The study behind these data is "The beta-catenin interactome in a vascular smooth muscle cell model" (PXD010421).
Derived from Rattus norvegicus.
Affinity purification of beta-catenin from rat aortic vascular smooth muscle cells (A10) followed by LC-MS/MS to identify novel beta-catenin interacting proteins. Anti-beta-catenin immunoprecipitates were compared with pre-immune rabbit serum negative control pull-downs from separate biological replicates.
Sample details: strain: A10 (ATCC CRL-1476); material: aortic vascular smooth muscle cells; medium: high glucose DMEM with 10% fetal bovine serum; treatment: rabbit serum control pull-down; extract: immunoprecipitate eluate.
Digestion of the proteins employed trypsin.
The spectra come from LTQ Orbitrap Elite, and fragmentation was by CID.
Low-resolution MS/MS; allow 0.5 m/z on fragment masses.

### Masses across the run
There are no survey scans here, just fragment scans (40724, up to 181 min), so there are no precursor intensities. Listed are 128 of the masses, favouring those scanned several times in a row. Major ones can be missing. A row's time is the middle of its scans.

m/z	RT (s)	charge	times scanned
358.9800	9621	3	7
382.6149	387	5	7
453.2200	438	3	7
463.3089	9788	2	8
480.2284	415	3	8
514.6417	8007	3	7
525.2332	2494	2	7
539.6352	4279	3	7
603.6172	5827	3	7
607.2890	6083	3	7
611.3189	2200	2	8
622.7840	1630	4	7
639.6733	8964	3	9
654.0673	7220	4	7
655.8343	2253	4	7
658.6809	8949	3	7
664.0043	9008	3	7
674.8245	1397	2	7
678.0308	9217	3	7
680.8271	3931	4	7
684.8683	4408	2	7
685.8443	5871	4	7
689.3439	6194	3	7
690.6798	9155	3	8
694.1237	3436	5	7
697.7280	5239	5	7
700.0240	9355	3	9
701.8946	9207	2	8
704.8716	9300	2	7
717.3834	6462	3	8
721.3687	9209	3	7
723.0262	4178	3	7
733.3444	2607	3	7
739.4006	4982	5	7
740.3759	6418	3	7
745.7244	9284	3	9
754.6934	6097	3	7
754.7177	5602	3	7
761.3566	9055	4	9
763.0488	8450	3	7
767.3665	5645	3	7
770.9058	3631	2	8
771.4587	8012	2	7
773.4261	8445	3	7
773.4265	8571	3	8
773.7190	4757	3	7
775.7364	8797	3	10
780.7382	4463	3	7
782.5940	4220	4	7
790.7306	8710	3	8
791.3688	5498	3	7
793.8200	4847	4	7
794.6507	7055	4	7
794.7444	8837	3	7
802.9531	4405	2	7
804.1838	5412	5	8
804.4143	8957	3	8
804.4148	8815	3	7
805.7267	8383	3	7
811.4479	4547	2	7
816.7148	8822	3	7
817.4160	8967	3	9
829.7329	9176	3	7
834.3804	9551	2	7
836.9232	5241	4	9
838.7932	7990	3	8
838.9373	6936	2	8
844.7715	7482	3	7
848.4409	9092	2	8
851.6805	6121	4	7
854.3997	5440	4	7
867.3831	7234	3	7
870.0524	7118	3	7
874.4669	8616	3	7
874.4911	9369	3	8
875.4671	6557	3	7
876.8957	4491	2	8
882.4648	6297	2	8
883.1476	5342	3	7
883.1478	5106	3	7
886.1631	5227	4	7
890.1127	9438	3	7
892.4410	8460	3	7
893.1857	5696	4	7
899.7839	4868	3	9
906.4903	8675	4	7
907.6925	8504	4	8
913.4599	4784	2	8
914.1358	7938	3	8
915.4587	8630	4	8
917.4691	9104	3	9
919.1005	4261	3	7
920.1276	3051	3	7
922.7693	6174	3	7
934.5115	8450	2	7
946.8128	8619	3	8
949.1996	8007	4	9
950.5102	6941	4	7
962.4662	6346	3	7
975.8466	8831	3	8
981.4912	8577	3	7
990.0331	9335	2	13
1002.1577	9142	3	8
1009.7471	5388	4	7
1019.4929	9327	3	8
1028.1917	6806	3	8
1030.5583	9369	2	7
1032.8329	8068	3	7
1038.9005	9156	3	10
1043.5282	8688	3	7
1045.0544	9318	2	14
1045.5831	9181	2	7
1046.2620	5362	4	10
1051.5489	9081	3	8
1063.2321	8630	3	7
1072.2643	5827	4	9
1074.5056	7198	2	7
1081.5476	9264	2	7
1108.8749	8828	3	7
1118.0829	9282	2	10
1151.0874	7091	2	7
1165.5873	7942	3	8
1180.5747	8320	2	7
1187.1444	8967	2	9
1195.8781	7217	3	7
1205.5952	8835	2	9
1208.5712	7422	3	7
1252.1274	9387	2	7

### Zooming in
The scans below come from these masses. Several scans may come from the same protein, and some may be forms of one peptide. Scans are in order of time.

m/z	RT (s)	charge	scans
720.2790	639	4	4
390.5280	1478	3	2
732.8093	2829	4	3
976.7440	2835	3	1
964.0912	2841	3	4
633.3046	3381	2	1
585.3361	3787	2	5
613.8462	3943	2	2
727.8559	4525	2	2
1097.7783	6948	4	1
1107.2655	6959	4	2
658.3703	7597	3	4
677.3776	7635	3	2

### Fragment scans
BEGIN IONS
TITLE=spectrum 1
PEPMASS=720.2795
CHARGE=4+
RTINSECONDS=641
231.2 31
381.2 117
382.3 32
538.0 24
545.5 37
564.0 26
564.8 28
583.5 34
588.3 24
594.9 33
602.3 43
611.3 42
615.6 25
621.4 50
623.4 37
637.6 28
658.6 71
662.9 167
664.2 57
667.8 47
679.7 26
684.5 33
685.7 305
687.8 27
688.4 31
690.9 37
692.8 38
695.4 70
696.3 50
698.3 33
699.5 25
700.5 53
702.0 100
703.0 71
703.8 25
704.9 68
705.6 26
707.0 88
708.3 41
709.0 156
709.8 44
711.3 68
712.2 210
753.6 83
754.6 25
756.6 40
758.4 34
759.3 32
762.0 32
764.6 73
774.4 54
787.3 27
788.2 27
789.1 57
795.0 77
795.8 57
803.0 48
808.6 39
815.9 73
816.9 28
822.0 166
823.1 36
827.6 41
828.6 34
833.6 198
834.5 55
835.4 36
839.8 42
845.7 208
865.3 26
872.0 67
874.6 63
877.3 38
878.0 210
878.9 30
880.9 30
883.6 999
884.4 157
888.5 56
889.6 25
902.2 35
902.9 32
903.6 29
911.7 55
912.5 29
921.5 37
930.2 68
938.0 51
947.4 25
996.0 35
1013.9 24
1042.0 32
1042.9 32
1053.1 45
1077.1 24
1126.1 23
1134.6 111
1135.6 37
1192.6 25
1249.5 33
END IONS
Fragment assignments:
* 381.2 = y3
* 611.3 = y5
* 774.4 = y6
* 888.5 = y7
* 822.0 = y28(3+)
* 883.6 = y30(3+)
* 231.2 = b2
* 753.6 = b18(2+)
* 1134.6 = b27(2+)
* 709.0 = b17-H2O(2+) or y25(3+)
* 845.7 = b21(2+) or y29(3+)
* 382.3 = y3 isotope
* 889.6 = y7 isotope
Match: TENAGDQHGGGGGGGSGAAGGGGGENYDDPHK and a calcium ion in place of two protons (+37.947 Da), position not fixed by the fragments 90%
From: Heterogeneous nuclear ribonucleoprotein L (Hnrnpl, F1LQ48)

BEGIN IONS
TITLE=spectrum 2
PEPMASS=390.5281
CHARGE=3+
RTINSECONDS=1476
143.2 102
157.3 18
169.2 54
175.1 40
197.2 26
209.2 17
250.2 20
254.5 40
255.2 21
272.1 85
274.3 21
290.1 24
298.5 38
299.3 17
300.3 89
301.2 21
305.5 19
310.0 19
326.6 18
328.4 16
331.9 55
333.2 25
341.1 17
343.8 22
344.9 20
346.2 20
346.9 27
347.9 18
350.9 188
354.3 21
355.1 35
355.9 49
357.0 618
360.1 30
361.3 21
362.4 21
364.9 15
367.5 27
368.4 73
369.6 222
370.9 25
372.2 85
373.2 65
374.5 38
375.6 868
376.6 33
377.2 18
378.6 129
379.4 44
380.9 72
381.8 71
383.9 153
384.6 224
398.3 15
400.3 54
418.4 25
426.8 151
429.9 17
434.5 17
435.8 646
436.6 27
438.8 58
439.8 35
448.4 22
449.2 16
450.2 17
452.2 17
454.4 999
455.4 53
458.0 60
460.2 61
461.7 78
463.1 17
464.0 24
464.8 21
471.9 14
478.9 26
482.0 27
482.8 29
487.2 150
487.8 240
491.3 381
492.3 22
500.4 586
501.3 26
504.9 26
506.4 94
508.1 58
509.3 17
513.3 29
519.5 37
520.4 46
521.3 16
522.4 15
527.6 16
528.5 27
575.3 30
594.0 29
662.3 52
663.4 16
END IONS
Fragment assignments:
* 175.1 = y1
* 274.3 = y2
* 460.2 = y3
* 575.3 = y4
* 662.3 = y5
* 435.8 = y7(2+)
* 500.4 = y8(2+)
* 300.3 = b2
* 426.8 = y7-H2O(2+)
* 143.2 = a1
* 272.1 = a2
* 384.6 = precursor-H2O(3+)
* 663.4 = y5 isotope
Match: [Carbamidomethyl]-LEAHSDWVR 65% / LE[Carbamidomethyl]AHSDWVR 5%
From: Protein SEC13 homolog (Sec13, Q5XFW8), if the peptide is right

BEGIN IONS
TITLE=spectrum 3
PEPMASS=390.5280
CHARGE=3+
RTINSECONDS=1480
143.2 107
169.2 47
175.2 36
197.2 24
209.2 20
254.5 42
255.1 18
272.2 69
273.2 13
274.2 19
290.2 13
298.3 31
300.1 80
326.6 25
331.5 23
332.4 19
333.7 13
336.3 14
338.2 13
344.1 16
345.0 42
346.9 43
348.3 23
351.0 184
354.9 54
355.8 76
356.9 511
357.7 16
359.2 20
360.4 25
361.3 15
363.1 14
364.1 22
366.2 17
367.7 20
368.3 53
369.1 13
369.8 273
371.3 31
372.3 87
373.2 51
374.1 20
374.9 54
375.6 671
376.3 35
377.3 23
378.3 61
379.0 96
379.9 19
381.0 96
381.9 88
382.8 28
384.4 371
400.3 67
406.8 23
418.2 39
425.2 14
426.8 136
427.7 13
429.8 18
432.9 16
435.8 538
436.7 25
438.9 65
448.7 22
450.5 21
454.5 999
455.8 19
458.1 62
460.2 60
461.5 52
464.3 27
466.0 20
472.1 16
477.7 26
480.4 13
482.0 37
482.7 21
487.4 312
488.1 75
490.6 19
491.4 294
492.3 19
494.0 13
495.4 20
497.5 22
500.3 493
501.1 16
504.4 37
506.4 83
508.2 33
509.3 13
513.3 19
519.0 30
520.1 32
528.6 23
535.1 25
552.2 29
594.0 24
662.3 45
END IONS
Fragment assignments:
* 175.2 = y1
* 460.2 = y3
* 662.3 = y5
* 435.8 = y7(2+)
* 500.3 = y8(2+)
* 300.1 = b2
* 371.3 = b3
* 508.2 = b4
* 426.8 = y7-H2O(2+)
* 491.4 = y8-H2O(2+)
* 143.2 = a1
* 509.3 = b4 isotope
Match: [Carbamidomethyl]-LEAHSDWVR 60% / LE[Carbamidomethyl]AHSDWVR 5%
From: Protein SEC13 homolog (Sec13, Q5XFW8), if the peptide is right

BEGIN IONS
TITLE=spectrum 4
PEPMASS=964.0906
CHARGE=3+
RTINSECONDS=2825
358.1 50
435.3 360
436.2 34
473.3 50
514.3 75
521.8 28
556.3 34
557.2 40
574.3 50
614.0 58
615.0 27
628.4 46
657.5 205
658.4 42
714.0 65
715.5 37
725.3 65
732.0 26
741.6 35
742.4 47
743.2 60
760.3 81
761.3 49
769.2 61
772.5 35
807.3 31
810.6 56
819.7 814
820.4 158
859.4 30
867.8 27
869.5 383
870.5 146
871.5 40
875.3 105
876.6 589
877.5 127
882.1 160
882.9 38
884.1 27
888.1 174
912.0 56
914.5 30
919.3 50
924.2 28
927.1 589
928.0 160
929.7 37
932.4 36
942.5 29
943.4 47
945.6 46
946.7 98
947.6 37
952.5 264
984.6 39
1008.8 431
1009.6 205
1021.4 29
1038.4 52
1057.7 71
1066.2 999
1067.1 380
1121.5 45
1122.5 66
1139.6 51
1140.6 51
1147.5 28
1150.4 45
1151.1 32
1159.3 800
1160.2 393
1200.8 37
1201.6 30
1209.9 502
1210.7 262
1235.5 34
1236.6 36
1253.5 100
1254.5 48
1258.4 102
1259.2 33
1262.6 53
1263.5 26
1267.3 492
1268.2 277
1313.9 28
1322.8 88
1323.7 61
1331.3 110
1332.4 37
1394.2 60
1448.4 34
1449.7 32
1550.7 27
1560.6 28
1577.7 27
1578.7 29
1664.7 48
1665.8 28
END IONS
Fragment assignments:
* 514.3 = y4
* 628.4 = y5
* 715.5 = y6
* 772.5 = y7
* 869.5 = y8
* 435.3 = y8(2+)
* 984.6 = y9
* 657.5 = y13(2+)
* 714.0 = y14(2+)
* 819.7 = y16(2+)
* 876.6 = y17(2+)
* 927.1 = y18(2+)
* 1008.8 = y19(2+)
* 1066.2 = y20(2+)
* 1159.3 = y21(2+)
* 1209.9 = y22(2+)
* 1267.3 = y23(2+)
* 1331.3 = y24(2+)
* 888.1 = y24(3+)
* 358.1 = b3
* 473.3 = b4
* 574.3 = b5
* 760.3 = b6
* 875.3 = b7
* 1038.4 = b8
* 1139.6 = b9
* 1253.5 = b10
* 1577.7 = b13
* 1664.7 = b14
* 556.3 = b5-H2O
* 557.2 = b5-NH3
* 742.4 = b6-H2O
* 743.2 = b6-NH3
* 1235.5 = b10-H2O
* 882.1 = y24-H2O(3+) or y24-NH3(3+)
* 1258.4 = y23-H2O(2+) or y23-NH3(2+)
* 761.3 = b6 isotope
* 870.5 = y8 isotope
* 1254.5 = b10 isotope
* 1578.7 = b13 isotope
* 1665.8 = b14 isotope
Match: NDQDTWDYTNPNLSGQGDPGSNPNKR 99%
From: Heterogeneous nuclear ribonucleoprotein L (Hnrnpl, F1LQ48)

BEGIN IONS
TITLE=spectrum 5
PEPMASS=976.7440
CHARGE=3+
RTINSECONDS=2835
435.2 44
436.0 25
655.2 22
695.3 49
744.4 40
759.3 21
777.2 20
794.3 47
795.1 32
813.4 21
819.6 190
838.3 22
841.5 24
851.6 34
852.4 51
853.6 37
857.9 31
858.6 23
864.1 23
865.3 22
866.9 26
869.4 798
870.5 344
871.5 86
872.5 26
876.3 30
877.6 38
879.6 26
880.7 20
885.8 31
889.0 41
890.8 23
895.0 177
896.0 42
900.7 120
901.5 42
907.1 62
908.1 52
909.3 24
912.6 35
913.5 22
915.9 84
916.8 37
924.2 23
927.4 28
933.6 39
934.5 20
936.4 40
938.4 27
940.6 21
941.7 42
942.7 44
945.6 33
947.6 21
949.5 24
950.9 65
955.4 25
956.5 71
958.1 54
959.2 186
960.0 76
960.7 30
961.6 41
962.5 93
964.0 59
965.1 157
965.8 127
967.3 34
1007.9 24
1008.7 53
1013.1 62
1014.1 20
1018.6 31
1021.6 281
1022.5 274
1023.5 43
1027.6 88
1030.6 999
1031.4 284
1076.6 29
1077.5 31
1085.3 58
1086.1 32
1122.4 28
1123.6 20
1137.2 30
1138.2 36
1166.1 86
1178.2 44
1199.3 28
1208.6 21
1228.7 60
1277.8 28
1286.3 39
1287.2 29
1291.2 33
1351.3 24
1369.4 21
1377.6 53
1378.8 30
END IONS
Fragment assignments:
* 869.4 = y8
* 1027.6 = y19(2+)
* 819.6 = y22(3+)
* 900.7 = y24(3+)
* 1030.6 = b18(2+)
* 1021.6 = b18-H2O(2+)
* 870.5 = y8 isotope
Match: NDQDTWDYTNPNLSGQGDPGSNPNKR + a potassium ion in place of a proton (+37.956 Da) (site open) 40%
From: Heterogeneous nuclear ribonucleoprotein L (Hnrnpl, F1LQ48), if the peptide is right

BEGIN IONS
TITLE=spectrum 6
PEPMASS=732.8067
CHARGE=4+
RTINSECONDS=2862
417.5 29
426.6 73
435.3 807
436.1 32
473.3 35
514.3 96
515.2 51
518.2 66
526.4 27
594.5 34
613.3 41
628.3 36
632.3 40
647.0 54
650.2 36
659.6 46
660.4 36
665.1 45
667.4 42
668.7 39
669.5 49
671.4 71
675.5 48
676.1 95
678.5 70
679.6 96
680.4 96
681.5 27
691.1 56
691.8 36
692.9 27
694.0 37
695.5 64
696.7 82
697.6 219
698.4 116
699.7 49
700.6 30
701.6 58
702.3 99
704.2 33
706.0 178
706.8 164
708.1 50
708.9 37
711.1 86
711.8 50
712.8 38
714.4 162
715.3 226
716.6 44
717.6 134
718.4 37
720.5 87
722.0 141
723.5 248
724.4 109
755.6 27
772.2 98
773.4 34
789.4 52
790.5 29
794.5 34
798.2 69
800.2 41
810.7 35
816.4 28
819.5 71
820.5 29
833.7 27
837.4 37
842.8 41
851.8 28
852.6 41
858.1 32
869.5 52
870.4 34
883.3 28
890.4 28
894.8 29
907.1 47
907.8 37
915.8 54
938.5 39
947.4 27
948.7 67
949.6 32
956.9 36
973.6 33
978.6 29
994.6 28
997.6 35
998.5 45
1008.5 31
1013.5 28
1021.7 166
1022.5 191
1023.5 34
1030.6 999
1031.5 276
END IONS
Against scan 4, this peptide measures about 37.95 Da heavier. The peaks in common include that scan's y4, y5, y6, y7, y8 and y8(2+). Moved by the same mass: that scan's y9 to 1022.5.
Fragment assignments:
* 514.3 = y4
* 628.3 = y5
* 715.3 = y6
* 772.2 = y7
* 869.5 = y8
* 435.3 = y8(2+)
* 1022.5 = y9
* 1030.6 = b18(2+)
* 676.1 = y13(2+) or b11(2+)
* 773.4 = y7 isotope
* 870.4 = y8 isotope
* 1023.5 = y9 isotope
Match: NDQDTWDYTNPNLSGQGDPGSNPNKR with a calcium ion in place of two protons (+37.947 Da) (unlocalised) 90%
From: Heterogeneous nuclear ribonucleoprotein L (Hnrnpl, F1LQ48)

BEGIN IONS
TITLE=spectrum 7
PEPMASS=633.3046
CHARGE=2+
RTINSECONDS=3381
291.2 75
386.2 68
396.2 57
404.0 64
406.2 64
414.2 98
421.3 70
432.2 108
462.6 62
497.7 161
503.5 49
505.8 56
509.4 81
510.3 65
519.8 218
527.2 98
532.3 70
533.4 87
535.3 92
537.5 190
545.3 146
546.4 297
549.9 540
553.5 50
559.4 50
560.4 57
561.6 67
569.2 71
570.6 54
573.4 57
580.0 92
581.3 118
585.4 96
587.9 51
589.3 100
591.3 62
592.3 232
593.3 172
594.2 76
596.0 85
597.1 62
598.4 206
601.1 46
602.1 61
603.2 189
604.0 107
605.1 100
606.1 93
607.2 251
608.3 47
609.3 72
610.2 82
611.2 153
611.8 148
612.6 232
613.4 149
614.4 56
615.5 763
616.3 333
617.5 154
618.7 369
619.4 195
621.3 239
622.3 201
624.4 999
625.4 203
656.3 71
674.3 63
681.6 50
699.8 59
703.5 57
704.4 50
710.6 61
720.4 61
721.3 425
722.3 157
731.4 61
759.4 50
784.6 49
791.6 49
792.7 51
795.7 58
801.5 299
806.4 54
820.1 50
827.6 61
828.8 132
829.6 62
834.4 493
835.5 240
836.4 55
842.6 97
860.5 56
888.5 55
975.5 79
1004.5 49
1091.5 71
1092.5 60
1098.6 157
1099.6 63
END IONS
Fragment assignments: no ion series assigned
Match: no peptide assigned

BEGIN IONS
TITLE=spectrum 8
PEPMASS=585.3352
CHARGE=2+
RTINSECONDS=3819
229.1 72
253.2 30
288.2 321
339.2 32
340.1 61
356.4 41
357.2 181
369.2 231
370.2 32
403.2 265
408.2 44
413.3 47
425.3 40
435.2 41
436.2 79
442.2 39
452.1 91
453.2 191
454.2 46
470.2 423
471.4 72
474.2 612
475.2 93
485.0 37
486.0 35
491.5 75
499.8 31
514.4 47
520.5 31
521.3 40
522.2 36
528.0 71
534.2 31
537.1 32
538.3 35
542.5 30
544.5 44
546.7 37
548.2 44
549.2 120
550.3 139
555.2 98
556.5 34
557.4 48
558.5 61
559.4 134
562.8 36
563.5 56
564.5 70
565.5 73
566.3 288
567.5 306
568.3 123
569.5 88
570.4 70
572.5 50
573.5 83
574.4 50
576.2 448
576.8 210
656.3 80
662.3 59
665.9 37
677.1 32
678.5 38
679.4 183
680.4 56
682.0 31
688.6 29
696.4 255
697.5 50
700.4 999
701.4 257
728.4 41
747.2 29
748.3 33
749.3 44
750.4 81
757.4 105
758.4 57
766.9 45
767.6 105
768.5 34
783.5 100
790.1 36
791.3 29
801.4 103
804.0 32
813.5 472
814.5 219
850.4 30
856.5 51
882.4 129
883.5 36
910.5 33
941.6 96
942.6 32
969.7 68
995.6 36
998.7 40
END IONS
Fragment assignments:
* 288.2 = y2
* 403.2 = y3
* 474.2 = y4
* 700.4 = y6
* 813.5 = y7
* 941.6 = y8
* 229.1 = b3
* 357.2 = b4
* 470.2 = b5
* 696.4 = b7
* 882.4 = b9
* 339.2 = b4-H2O
* 340.1 = b4-NH3
* 452.1 = b5-H2O
* 453.2 = b5-NH3
* 566.3 = b6-NH3
* 679.4 = b7-NH3
* 750.4 = b8-NH3
* 576.2 = precursor-H2O(2+)
* 454.2 = b5-NH3 isotope
* 475.2 = y4 isotope
* 680.4 = b7-NH3 isotope
* 697.5 = b7 isotope
* 701.4 = y6 isotope
* 814.5 = y7 isotope
* 883.5 = b9 isotope
* 942.6 = y8 isotope
Match: NGGQILIADLR 99%
From: Protein SEC13 homolog (Sec13, Q5XFW8)

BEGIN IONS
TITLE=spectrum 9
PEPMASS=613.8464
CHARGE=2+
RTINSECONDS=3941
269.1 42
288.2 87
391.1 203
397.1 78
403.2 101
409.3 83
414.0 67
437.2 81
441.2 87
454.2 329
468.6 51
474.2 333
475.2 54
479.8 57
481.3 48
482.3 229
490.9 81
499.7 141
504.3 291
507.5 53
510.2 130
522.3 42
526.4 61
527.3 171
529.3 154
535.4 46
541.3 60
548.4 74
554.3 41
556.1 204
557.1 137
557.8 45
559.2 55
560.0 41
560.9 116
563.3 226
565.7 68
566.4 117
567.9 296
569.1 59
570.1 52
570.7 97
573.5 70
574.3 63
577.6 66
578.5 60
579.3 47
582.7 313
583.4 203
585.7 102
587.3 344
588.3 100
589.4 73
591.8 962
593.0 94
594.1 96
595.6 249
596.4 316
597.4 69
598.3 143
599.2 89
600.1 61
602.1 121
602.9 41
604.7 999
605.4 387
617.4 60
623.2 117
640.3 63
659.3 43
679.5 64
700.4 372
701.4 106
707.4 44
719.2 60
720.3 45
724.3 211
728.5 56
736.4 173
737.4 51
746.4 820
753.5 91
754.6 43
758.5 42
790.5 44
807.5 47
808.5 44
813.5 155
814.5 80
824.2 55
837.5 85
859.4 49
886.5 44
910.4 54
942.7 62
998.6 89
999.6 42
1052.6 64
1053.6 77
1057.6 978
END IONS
Fragment assignments:
* 288.2 = y2
* 403.2 = y3
* 474.2 = y4
* 587.3 = y5
* 700.4 = y6
* 813.5 = y7
* 998.6 = y9
* 527.3 = b5
* 640.3 = b6
* 753.5 = b7
* 1052.6 = b10
* 269.1 = b3-NH3
* 397.1 = b4-NH3
* 510.2 = b5-NH3
* 623.2 = b6-NH3
* 736.4 = b7-NH3
* 807.5 = b8-NH3
* 604.7 = precursor-H2O(2+)
* 475.2 = y4 isotope
* 588.3 = y5 isotope
* 701.4 = y6 isotope
* 737.4 = b7-NH3 isotope
* 754.6 = b7 isotope
* 814.5 = y7 isotope
* 999.6 = y9 isotope
Match: [Carbamidomethyl]-NGGQILIADLR 30%
From: Protein SEC13 homolog (Sec13, Q5XFW8), if the peptide is right

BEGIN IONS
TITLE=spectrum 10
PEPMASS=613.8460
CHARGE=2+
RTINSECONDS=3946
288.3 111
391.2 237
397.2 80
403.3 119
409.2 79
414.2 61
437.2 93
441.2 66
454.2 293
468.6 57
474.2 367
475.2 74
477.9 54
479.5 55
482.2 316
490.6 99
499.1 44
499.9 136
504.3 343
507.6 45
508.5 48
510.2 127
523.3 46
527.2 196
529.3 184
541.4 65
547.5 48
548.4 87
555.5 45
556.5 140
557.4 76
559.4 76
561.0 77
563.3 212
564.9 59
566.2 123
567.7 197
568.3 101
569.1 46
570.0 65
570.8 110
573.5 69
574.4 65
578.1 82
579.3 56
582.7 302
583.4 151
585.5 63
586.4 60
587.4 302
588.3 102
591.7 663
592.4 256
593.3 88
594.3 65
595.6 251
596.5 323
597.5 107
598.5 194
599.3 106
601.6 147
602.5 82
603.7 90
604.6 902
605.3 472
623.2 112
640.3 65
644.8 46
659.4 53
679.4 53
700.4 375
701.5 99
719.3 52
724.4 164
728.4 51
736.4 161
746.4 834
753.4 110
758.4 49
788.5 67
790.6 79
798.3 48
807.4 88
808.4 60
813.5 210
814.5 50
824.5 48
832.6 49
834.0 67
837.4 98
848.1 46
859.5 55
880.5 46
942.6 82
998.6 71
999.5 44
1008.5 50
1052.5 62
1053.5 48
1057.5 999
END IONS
Fragment assignments:
* 288.3 = y2
* 403.3 = y3
* 474.2 = y4
* 587.4 = y5
* 700.4 = y6
* 813.5 = y7
* 998.6 = y9
* 499.9 = y9(2+)
* 414.2 = b4
* 527.2 = b5
* 640.3 = b6
* 753.4 = b7
* 824.5 = b8
* 1052.5 = b10
* 397.2 = b4-NH3
* 510.2 = b5-NH3
* 623.2 = b6-NH3
* 736.4 = b7-NH3
* 807.4 = b8-NH3
* 604.6 = precursor-H2O(2+)
* 475.2 = y4 isotope
* 588.3 = y5 isotope
* 701.5 = y6 isotope
* 808.4 = b8-NH3 isotope
* 814.5 = y7 isotope
* 999.5 = y9 isotope
* 1053.5 = b10 isotope
Match: [Carbamidomethyl]-NGGQILIADLR 35%
From: Protein SEC13 homolog (Sec13, Q5XFW8), if the peptide is right

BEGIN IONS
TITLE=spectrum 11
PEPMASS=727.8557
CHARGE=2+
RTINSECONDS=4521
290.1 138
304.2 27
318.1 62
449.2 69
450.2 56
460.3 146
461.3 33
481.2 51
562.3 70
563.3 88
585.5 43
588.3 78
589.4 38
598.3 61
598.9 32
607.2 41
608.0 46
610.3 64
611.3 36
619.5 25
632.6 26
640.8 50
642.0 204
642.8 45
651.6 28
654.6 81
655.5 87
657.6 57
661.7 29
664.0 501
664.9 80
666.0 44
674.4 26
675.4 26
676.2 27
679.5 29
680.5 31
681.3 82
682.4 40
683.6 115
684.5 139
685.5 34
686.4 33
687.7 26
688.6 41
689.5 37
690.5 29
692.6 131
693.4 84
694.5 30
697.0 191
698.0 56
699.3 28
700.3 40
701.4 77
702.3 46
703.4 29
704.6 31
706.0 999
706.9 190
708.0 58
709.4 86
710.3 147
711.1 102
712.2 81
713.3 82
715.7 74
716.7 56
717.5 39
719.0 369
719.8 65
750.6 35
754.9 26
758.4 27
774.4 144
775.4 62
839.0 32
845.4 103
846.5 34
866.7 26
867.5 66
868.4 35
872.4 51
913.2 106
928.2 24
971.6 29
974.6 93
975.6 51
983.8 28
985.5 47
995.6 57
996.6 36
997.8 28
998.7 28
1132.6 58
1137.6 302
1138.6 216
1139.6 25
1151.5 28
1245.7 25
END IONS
Fragment assignments:
* 304.2 = y2
* 460.3 = y4
* 588.3 = y5
* 774.4 = y6
* 845.4 = y7
* 974.6 = y8
* 1137.6 = y9
* 481.2 = b3
* 610.3 = b4
* 681.3 = b5
* 867.5 = b6
* 995.6 = b7
* 1151.5 = b9
* 290.1 = a2
* 719.0 = precursor-H2O(2+)
* 461.3 = y4 isotope
* 589.4 = y5 isotope
* 682.4 = b5 isotope
* 775.4 = y6 isotope
* 846.5 = y7 isotope
* 868.4 = b6 isotope
* 975.6 = y8 isotope
* 996.6 = b7 isotope
* 1138.6 = y9 isotope
Match: [Carbamidomethyl]-FIYEAWQGVER 70%
From: Mapk-regulated corepressor-interacting protein 1 (Mcrip1, B0BN72), if the peptide is right

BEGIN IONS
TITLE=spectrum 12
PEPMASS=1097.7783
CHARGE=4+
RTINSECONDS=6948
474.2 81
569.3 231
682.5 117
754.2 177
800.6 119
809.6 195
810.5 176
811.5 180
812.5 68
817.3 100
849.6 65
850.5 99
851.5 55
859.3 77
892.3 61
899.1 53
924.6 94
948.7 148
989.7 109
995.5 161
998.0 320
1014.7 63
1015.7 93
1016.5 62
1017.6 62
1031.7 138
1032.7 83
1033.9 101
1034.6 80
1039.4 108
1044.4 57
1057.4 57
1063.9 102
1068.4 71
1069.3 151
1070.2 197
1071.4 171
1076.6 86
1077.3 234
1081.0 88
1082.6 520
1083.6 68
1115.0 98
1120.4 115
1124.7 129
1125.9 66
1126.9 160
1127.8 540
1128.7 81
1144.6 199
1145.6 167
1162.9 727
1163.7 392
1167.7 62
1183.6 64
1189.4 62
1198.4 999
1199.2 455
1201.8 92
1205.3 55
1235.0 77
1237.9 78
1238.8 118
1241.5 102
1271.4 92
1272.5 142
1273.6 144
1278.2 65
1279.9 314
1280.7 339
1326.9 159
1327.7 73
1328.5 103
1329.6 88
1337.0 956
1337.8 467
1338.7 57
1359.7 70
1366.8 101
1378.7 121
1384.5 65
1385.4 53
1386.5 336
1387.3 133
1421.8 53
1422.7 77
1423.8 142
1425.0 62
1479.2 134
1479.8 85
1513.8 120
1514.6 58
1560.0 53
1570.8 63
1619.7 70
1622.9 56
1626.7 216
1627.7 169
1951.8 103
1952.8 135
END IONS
Fragment assignments:
* 1241.5 = y11
* 1378.7 = y12
* 754.2 = y14(2+)
* 1619.7 = y15
* 948.7 = y17(2+)
* 1126.9 = y20(2+)
* 1162.9 = y21(2+)
* 1198.4 = y22(2+)
* 1279.9 = y23(2+)
* 1337.0 = y24(2+)
* 1386.5 = y25(2+)
* 924.6 = y25(3+)
* 1421.8 = y26(2+)
* 1479.2 = y27(2+)
* 1082.6 = y30(3+)
* 817.3 = b7
* 1031.7 = b9
* 1201.8 = b11
* 1272.5 = b12
* 1144.6 = y10 or b10
* 1032.7 = b9 isotope
* 1273.6 = b12 isotope
Match: QALVEFEDVLGAC[Carbamidomethyl]NAVNYAADNQIYIAGHPAFVNYSTSQK 98%
From: Heterogeneous nuclear ribonucleoprotein L (Hnrnpl, F1LQ48)

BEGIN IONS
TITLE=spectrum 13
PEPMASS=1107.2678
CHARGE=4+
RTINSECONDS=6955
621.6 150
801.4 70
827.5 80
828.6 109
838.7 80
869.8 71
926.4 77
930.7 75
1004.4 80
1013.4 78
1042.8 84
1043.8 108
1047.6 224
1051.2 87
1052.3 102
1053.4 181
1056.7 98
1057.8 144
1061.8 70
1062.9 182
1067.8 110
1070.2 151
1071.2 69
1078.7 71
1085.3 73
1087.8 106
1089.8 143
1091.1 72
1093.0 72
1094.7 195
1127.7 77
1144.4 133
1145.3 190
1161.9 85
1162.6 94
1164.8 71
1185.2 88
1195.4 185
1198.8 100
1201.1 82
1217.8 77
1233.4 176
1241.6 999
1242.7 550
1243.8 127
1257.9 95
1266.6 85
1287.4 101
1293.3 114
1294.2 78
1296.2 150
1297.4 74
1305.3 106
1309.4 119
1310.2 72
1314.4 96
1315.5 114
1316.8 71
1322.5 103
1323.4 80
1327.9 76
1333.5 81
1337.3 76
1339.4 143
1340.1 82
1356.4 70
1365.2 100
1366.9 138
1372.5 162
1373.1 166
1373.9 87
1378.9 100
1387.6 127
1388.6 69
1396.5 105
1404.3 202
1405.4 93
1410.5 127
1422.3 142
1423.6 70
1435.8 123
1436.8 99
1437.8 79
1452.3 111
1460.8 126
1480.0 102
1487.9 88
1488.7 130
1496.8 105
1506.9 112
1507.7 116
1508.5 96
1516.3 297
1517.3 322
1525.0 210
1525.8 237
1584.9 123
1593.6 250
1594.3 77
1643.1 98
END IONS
Fragment assignments: no ion series assigned
Match: unidentified

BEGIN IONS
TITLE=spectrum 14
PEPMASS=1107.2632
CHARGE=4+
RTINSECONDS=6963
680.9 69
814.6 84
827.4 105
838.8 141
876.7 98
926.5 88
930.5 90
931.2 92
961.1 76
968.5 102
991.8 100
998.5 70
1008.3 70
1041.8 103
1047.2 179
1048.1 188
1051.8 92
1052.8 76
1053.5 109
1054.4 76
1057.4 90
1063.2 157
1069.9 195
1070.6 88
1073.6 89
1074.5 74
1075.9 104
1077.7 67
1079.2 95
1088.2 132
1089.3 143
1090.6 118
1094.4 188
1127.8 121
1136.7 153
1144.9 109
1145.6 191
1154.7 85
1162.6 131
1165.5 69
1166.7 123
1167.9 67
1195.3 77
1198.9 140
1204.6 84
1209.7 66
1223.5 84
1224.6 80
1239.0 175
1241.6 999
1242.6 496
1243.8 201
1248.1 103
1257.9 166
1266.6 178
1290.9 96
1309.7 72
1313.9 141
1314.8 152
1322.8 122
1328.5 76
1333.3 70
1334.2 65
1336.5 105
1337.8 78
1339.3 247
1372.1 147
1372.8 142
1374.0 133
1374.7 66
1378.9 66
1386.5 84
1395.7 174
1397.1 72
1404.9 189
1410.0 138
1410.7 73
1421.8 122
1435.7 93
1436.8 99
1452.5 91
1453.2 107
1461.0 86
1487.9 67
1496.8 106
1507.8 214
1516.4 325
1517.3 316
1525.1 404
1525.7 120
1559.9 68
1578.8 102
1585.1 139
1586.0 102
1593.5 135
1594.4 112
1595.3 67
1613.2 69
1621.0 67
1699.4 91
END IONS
Fragment assignments: no ion series assigned
Match: no reliable match

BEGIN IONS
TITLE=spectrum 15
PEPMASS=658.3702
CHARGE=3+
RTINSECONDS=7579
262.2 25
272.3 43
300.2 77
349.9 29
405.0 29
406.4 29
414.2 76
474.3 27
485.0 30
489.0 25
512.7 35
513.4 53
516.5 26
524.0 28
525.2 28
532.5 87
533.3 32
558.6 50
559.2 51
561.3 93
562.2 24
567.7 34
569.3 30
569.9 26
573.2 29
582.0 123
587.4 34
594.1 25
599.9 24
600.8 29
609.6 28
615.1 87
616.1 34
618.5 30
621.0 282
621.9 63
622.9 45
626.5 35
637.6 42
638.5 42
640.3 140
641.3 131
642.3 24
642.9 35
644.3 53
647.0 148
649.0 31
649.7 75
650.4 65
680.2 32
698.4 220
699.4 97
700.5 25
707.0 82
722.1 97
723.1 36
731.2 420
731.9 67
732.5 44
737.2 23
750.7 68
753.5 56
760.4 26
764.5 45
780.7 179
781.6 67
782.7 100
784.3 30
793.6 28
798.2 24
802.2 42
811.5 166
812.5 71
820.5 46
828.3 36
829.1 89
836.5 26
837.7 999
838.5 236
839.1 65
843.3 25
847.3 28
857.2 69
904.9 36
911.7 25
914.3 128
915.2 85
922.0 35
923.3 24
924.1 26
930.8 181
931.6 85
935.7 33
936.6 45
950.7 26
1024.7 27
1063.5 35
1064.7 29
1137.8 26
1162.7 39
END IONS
Fragment assignments:
* 262.2 = y2
* 474.3 = y4
* 561.3 = y5
* 698.4 = y6
* 811.5 = y7
* 731.2 = y13(2+)
* 780.7 = y14(2+)
* 837.7 = y15(2+)
* 930.8 = y16(2+)
* 621.0 = y16(3+)
* 300.2 = b2
* 414.2 = b3
* 513.4 = b4
* 650.4 = b5
* 836.5 = b7
* 1063.5 = b9
* 532.5 = b9(2+)
* 1162.7 = b10
* 582.0 = b10(2+)
* 707.0 = b12(2+)
* 914.3 = b16(2+)
* 722.1 = y13-H2O(2+)
* 562.2 = y5 isotope
* 699.4 = y6 isotope
* 812.5 = y7 isotope
* 1064.7 = b9 isotope
Match: IWNVHSVLNVLHSLVDK 99%
From: Eukaryotic translation initiation factor 3 subunit L (Eif3l, A0A8I5ZLD0)

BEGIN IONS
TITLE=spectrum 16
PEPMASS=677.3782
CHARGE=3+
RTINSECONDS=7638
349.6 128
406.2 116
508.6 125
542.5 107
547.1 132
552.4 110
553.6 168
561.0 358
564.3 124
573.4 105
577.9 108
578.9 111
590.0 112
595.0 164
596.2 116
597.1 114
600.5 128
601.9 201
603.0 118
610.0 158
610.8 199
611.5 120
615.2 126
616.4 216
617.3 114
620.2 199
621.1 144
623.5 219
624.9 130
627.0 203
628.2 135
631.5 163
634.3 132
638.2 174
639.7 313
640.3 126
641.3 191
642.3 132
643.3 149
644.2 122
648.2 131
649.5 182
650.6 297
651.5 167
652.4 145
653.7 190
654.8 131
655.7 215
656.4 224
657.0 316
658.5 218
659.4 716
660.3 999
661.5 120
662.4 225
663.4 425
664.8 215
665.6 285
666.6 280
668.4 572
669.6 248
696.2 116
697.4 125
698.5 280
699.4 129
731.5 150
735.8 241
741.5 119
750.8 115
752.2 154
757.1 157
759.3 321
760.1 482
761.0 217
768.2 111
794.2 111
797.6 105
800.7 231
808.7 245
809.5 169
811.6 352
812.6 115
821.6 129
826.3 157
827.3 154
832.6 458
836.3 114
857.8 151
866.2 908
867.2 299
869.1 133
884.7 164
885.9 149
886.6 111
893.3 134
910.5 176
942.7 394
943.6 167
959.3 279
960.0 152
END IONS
Compared with scan 15, the neutral mass is about 57.02 Da heavier. Recurring here: that scan's y6 and y7. Shifted by that mass, divided by the ion's charge: that scan's b9(2+) to 561.0, b16(2+) to 942.7, y13(2+) to 759.3, y15(2+) to 866.2, y16(2+) to 959.3.
Fragment assignments:
* 698.5 = y6
* 811.6 = y7
* 910.5 = y8
* 759.3 = y13(2+)
* 866.2 = y15(2+)
* 959.3 = y16(2+)
* 639.7 = y16(3+)
* 561.0 = b9(2+)
* 942.7 = b16(2+)
* 699.4 = y6 isotope
* 812.6 = y7 isotope
Match: IWNVH[Carbamidomethyl]SVLNVLHSLVDK 70%
From: Eukaryotic translation initiation factor 3 subunit L (Eif3l, A0A8I5ZLD0), if the peptide is right

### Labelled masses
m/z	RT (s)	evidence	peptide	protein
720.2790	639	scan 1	TENAGDQHGGGGGGGSGAAGGGGGENYDDPHK + a calcium ion in place of two protons (+37.947 Da) (site open)	Hnrnpl
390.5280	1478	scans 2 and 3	[Carbamidomethyl]-LEAHSDWVR (uncertain)	Sec13, if the peptide is right
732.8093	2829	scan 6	NDQDTWDYTNPNLSGQGDPGSNPNKR with a calcium ion in place of two protons (+37.947 Da) (unlocalised)	Hnrnpl
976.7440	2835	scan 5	NDQDTWDYTNPNLSGQGDPGSNPNKR, carrying a potassium ion in place of a proton (+37.956 Da) at an undetermined site (only a guess)	Hnrnpl, if the peptide is right
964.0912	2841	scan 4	NDQDTWDYTNPNLSGQGDPGSNPNKR	Hnrnpl
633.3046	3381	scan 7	unknown	-
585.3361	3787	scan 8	NGGQILIADLR	Sec13
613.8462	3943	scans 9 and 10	[Carbamidomethyl]-NGGQILIADLR (only a guess)	Sec13, if the peptide is right
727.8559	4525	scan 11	[Carbamidomethyl]-FIYEAWQGVER (uncertain)	Mcrip1, if the peptide is right
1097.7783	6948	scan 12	QALVEFEDVLGAC[Carbamidomethyl]NAVNYAADNQIYIAGHPAFVNYSTSQK	Hnrnpl
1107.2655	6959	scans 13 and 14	unknown	-
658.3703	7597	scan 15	IWNVHSVLNVLHSLVDK	Eif3l
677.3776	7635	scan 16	IWNVH[Carbamidomethyl]SVLNVLHSLVDK (uncertain)	Eif3l, if the peptide is right

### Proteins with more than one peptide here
- Scans 1, 4, 6 and 12: 3 peptides of Heterogeneous nuclear ribonucleoprotein L (Hnrnpl, F1LQ48). These scans cover residues 63-94, 136-175 and 275-300 of its 623 residues. Scan 5 may belong here too.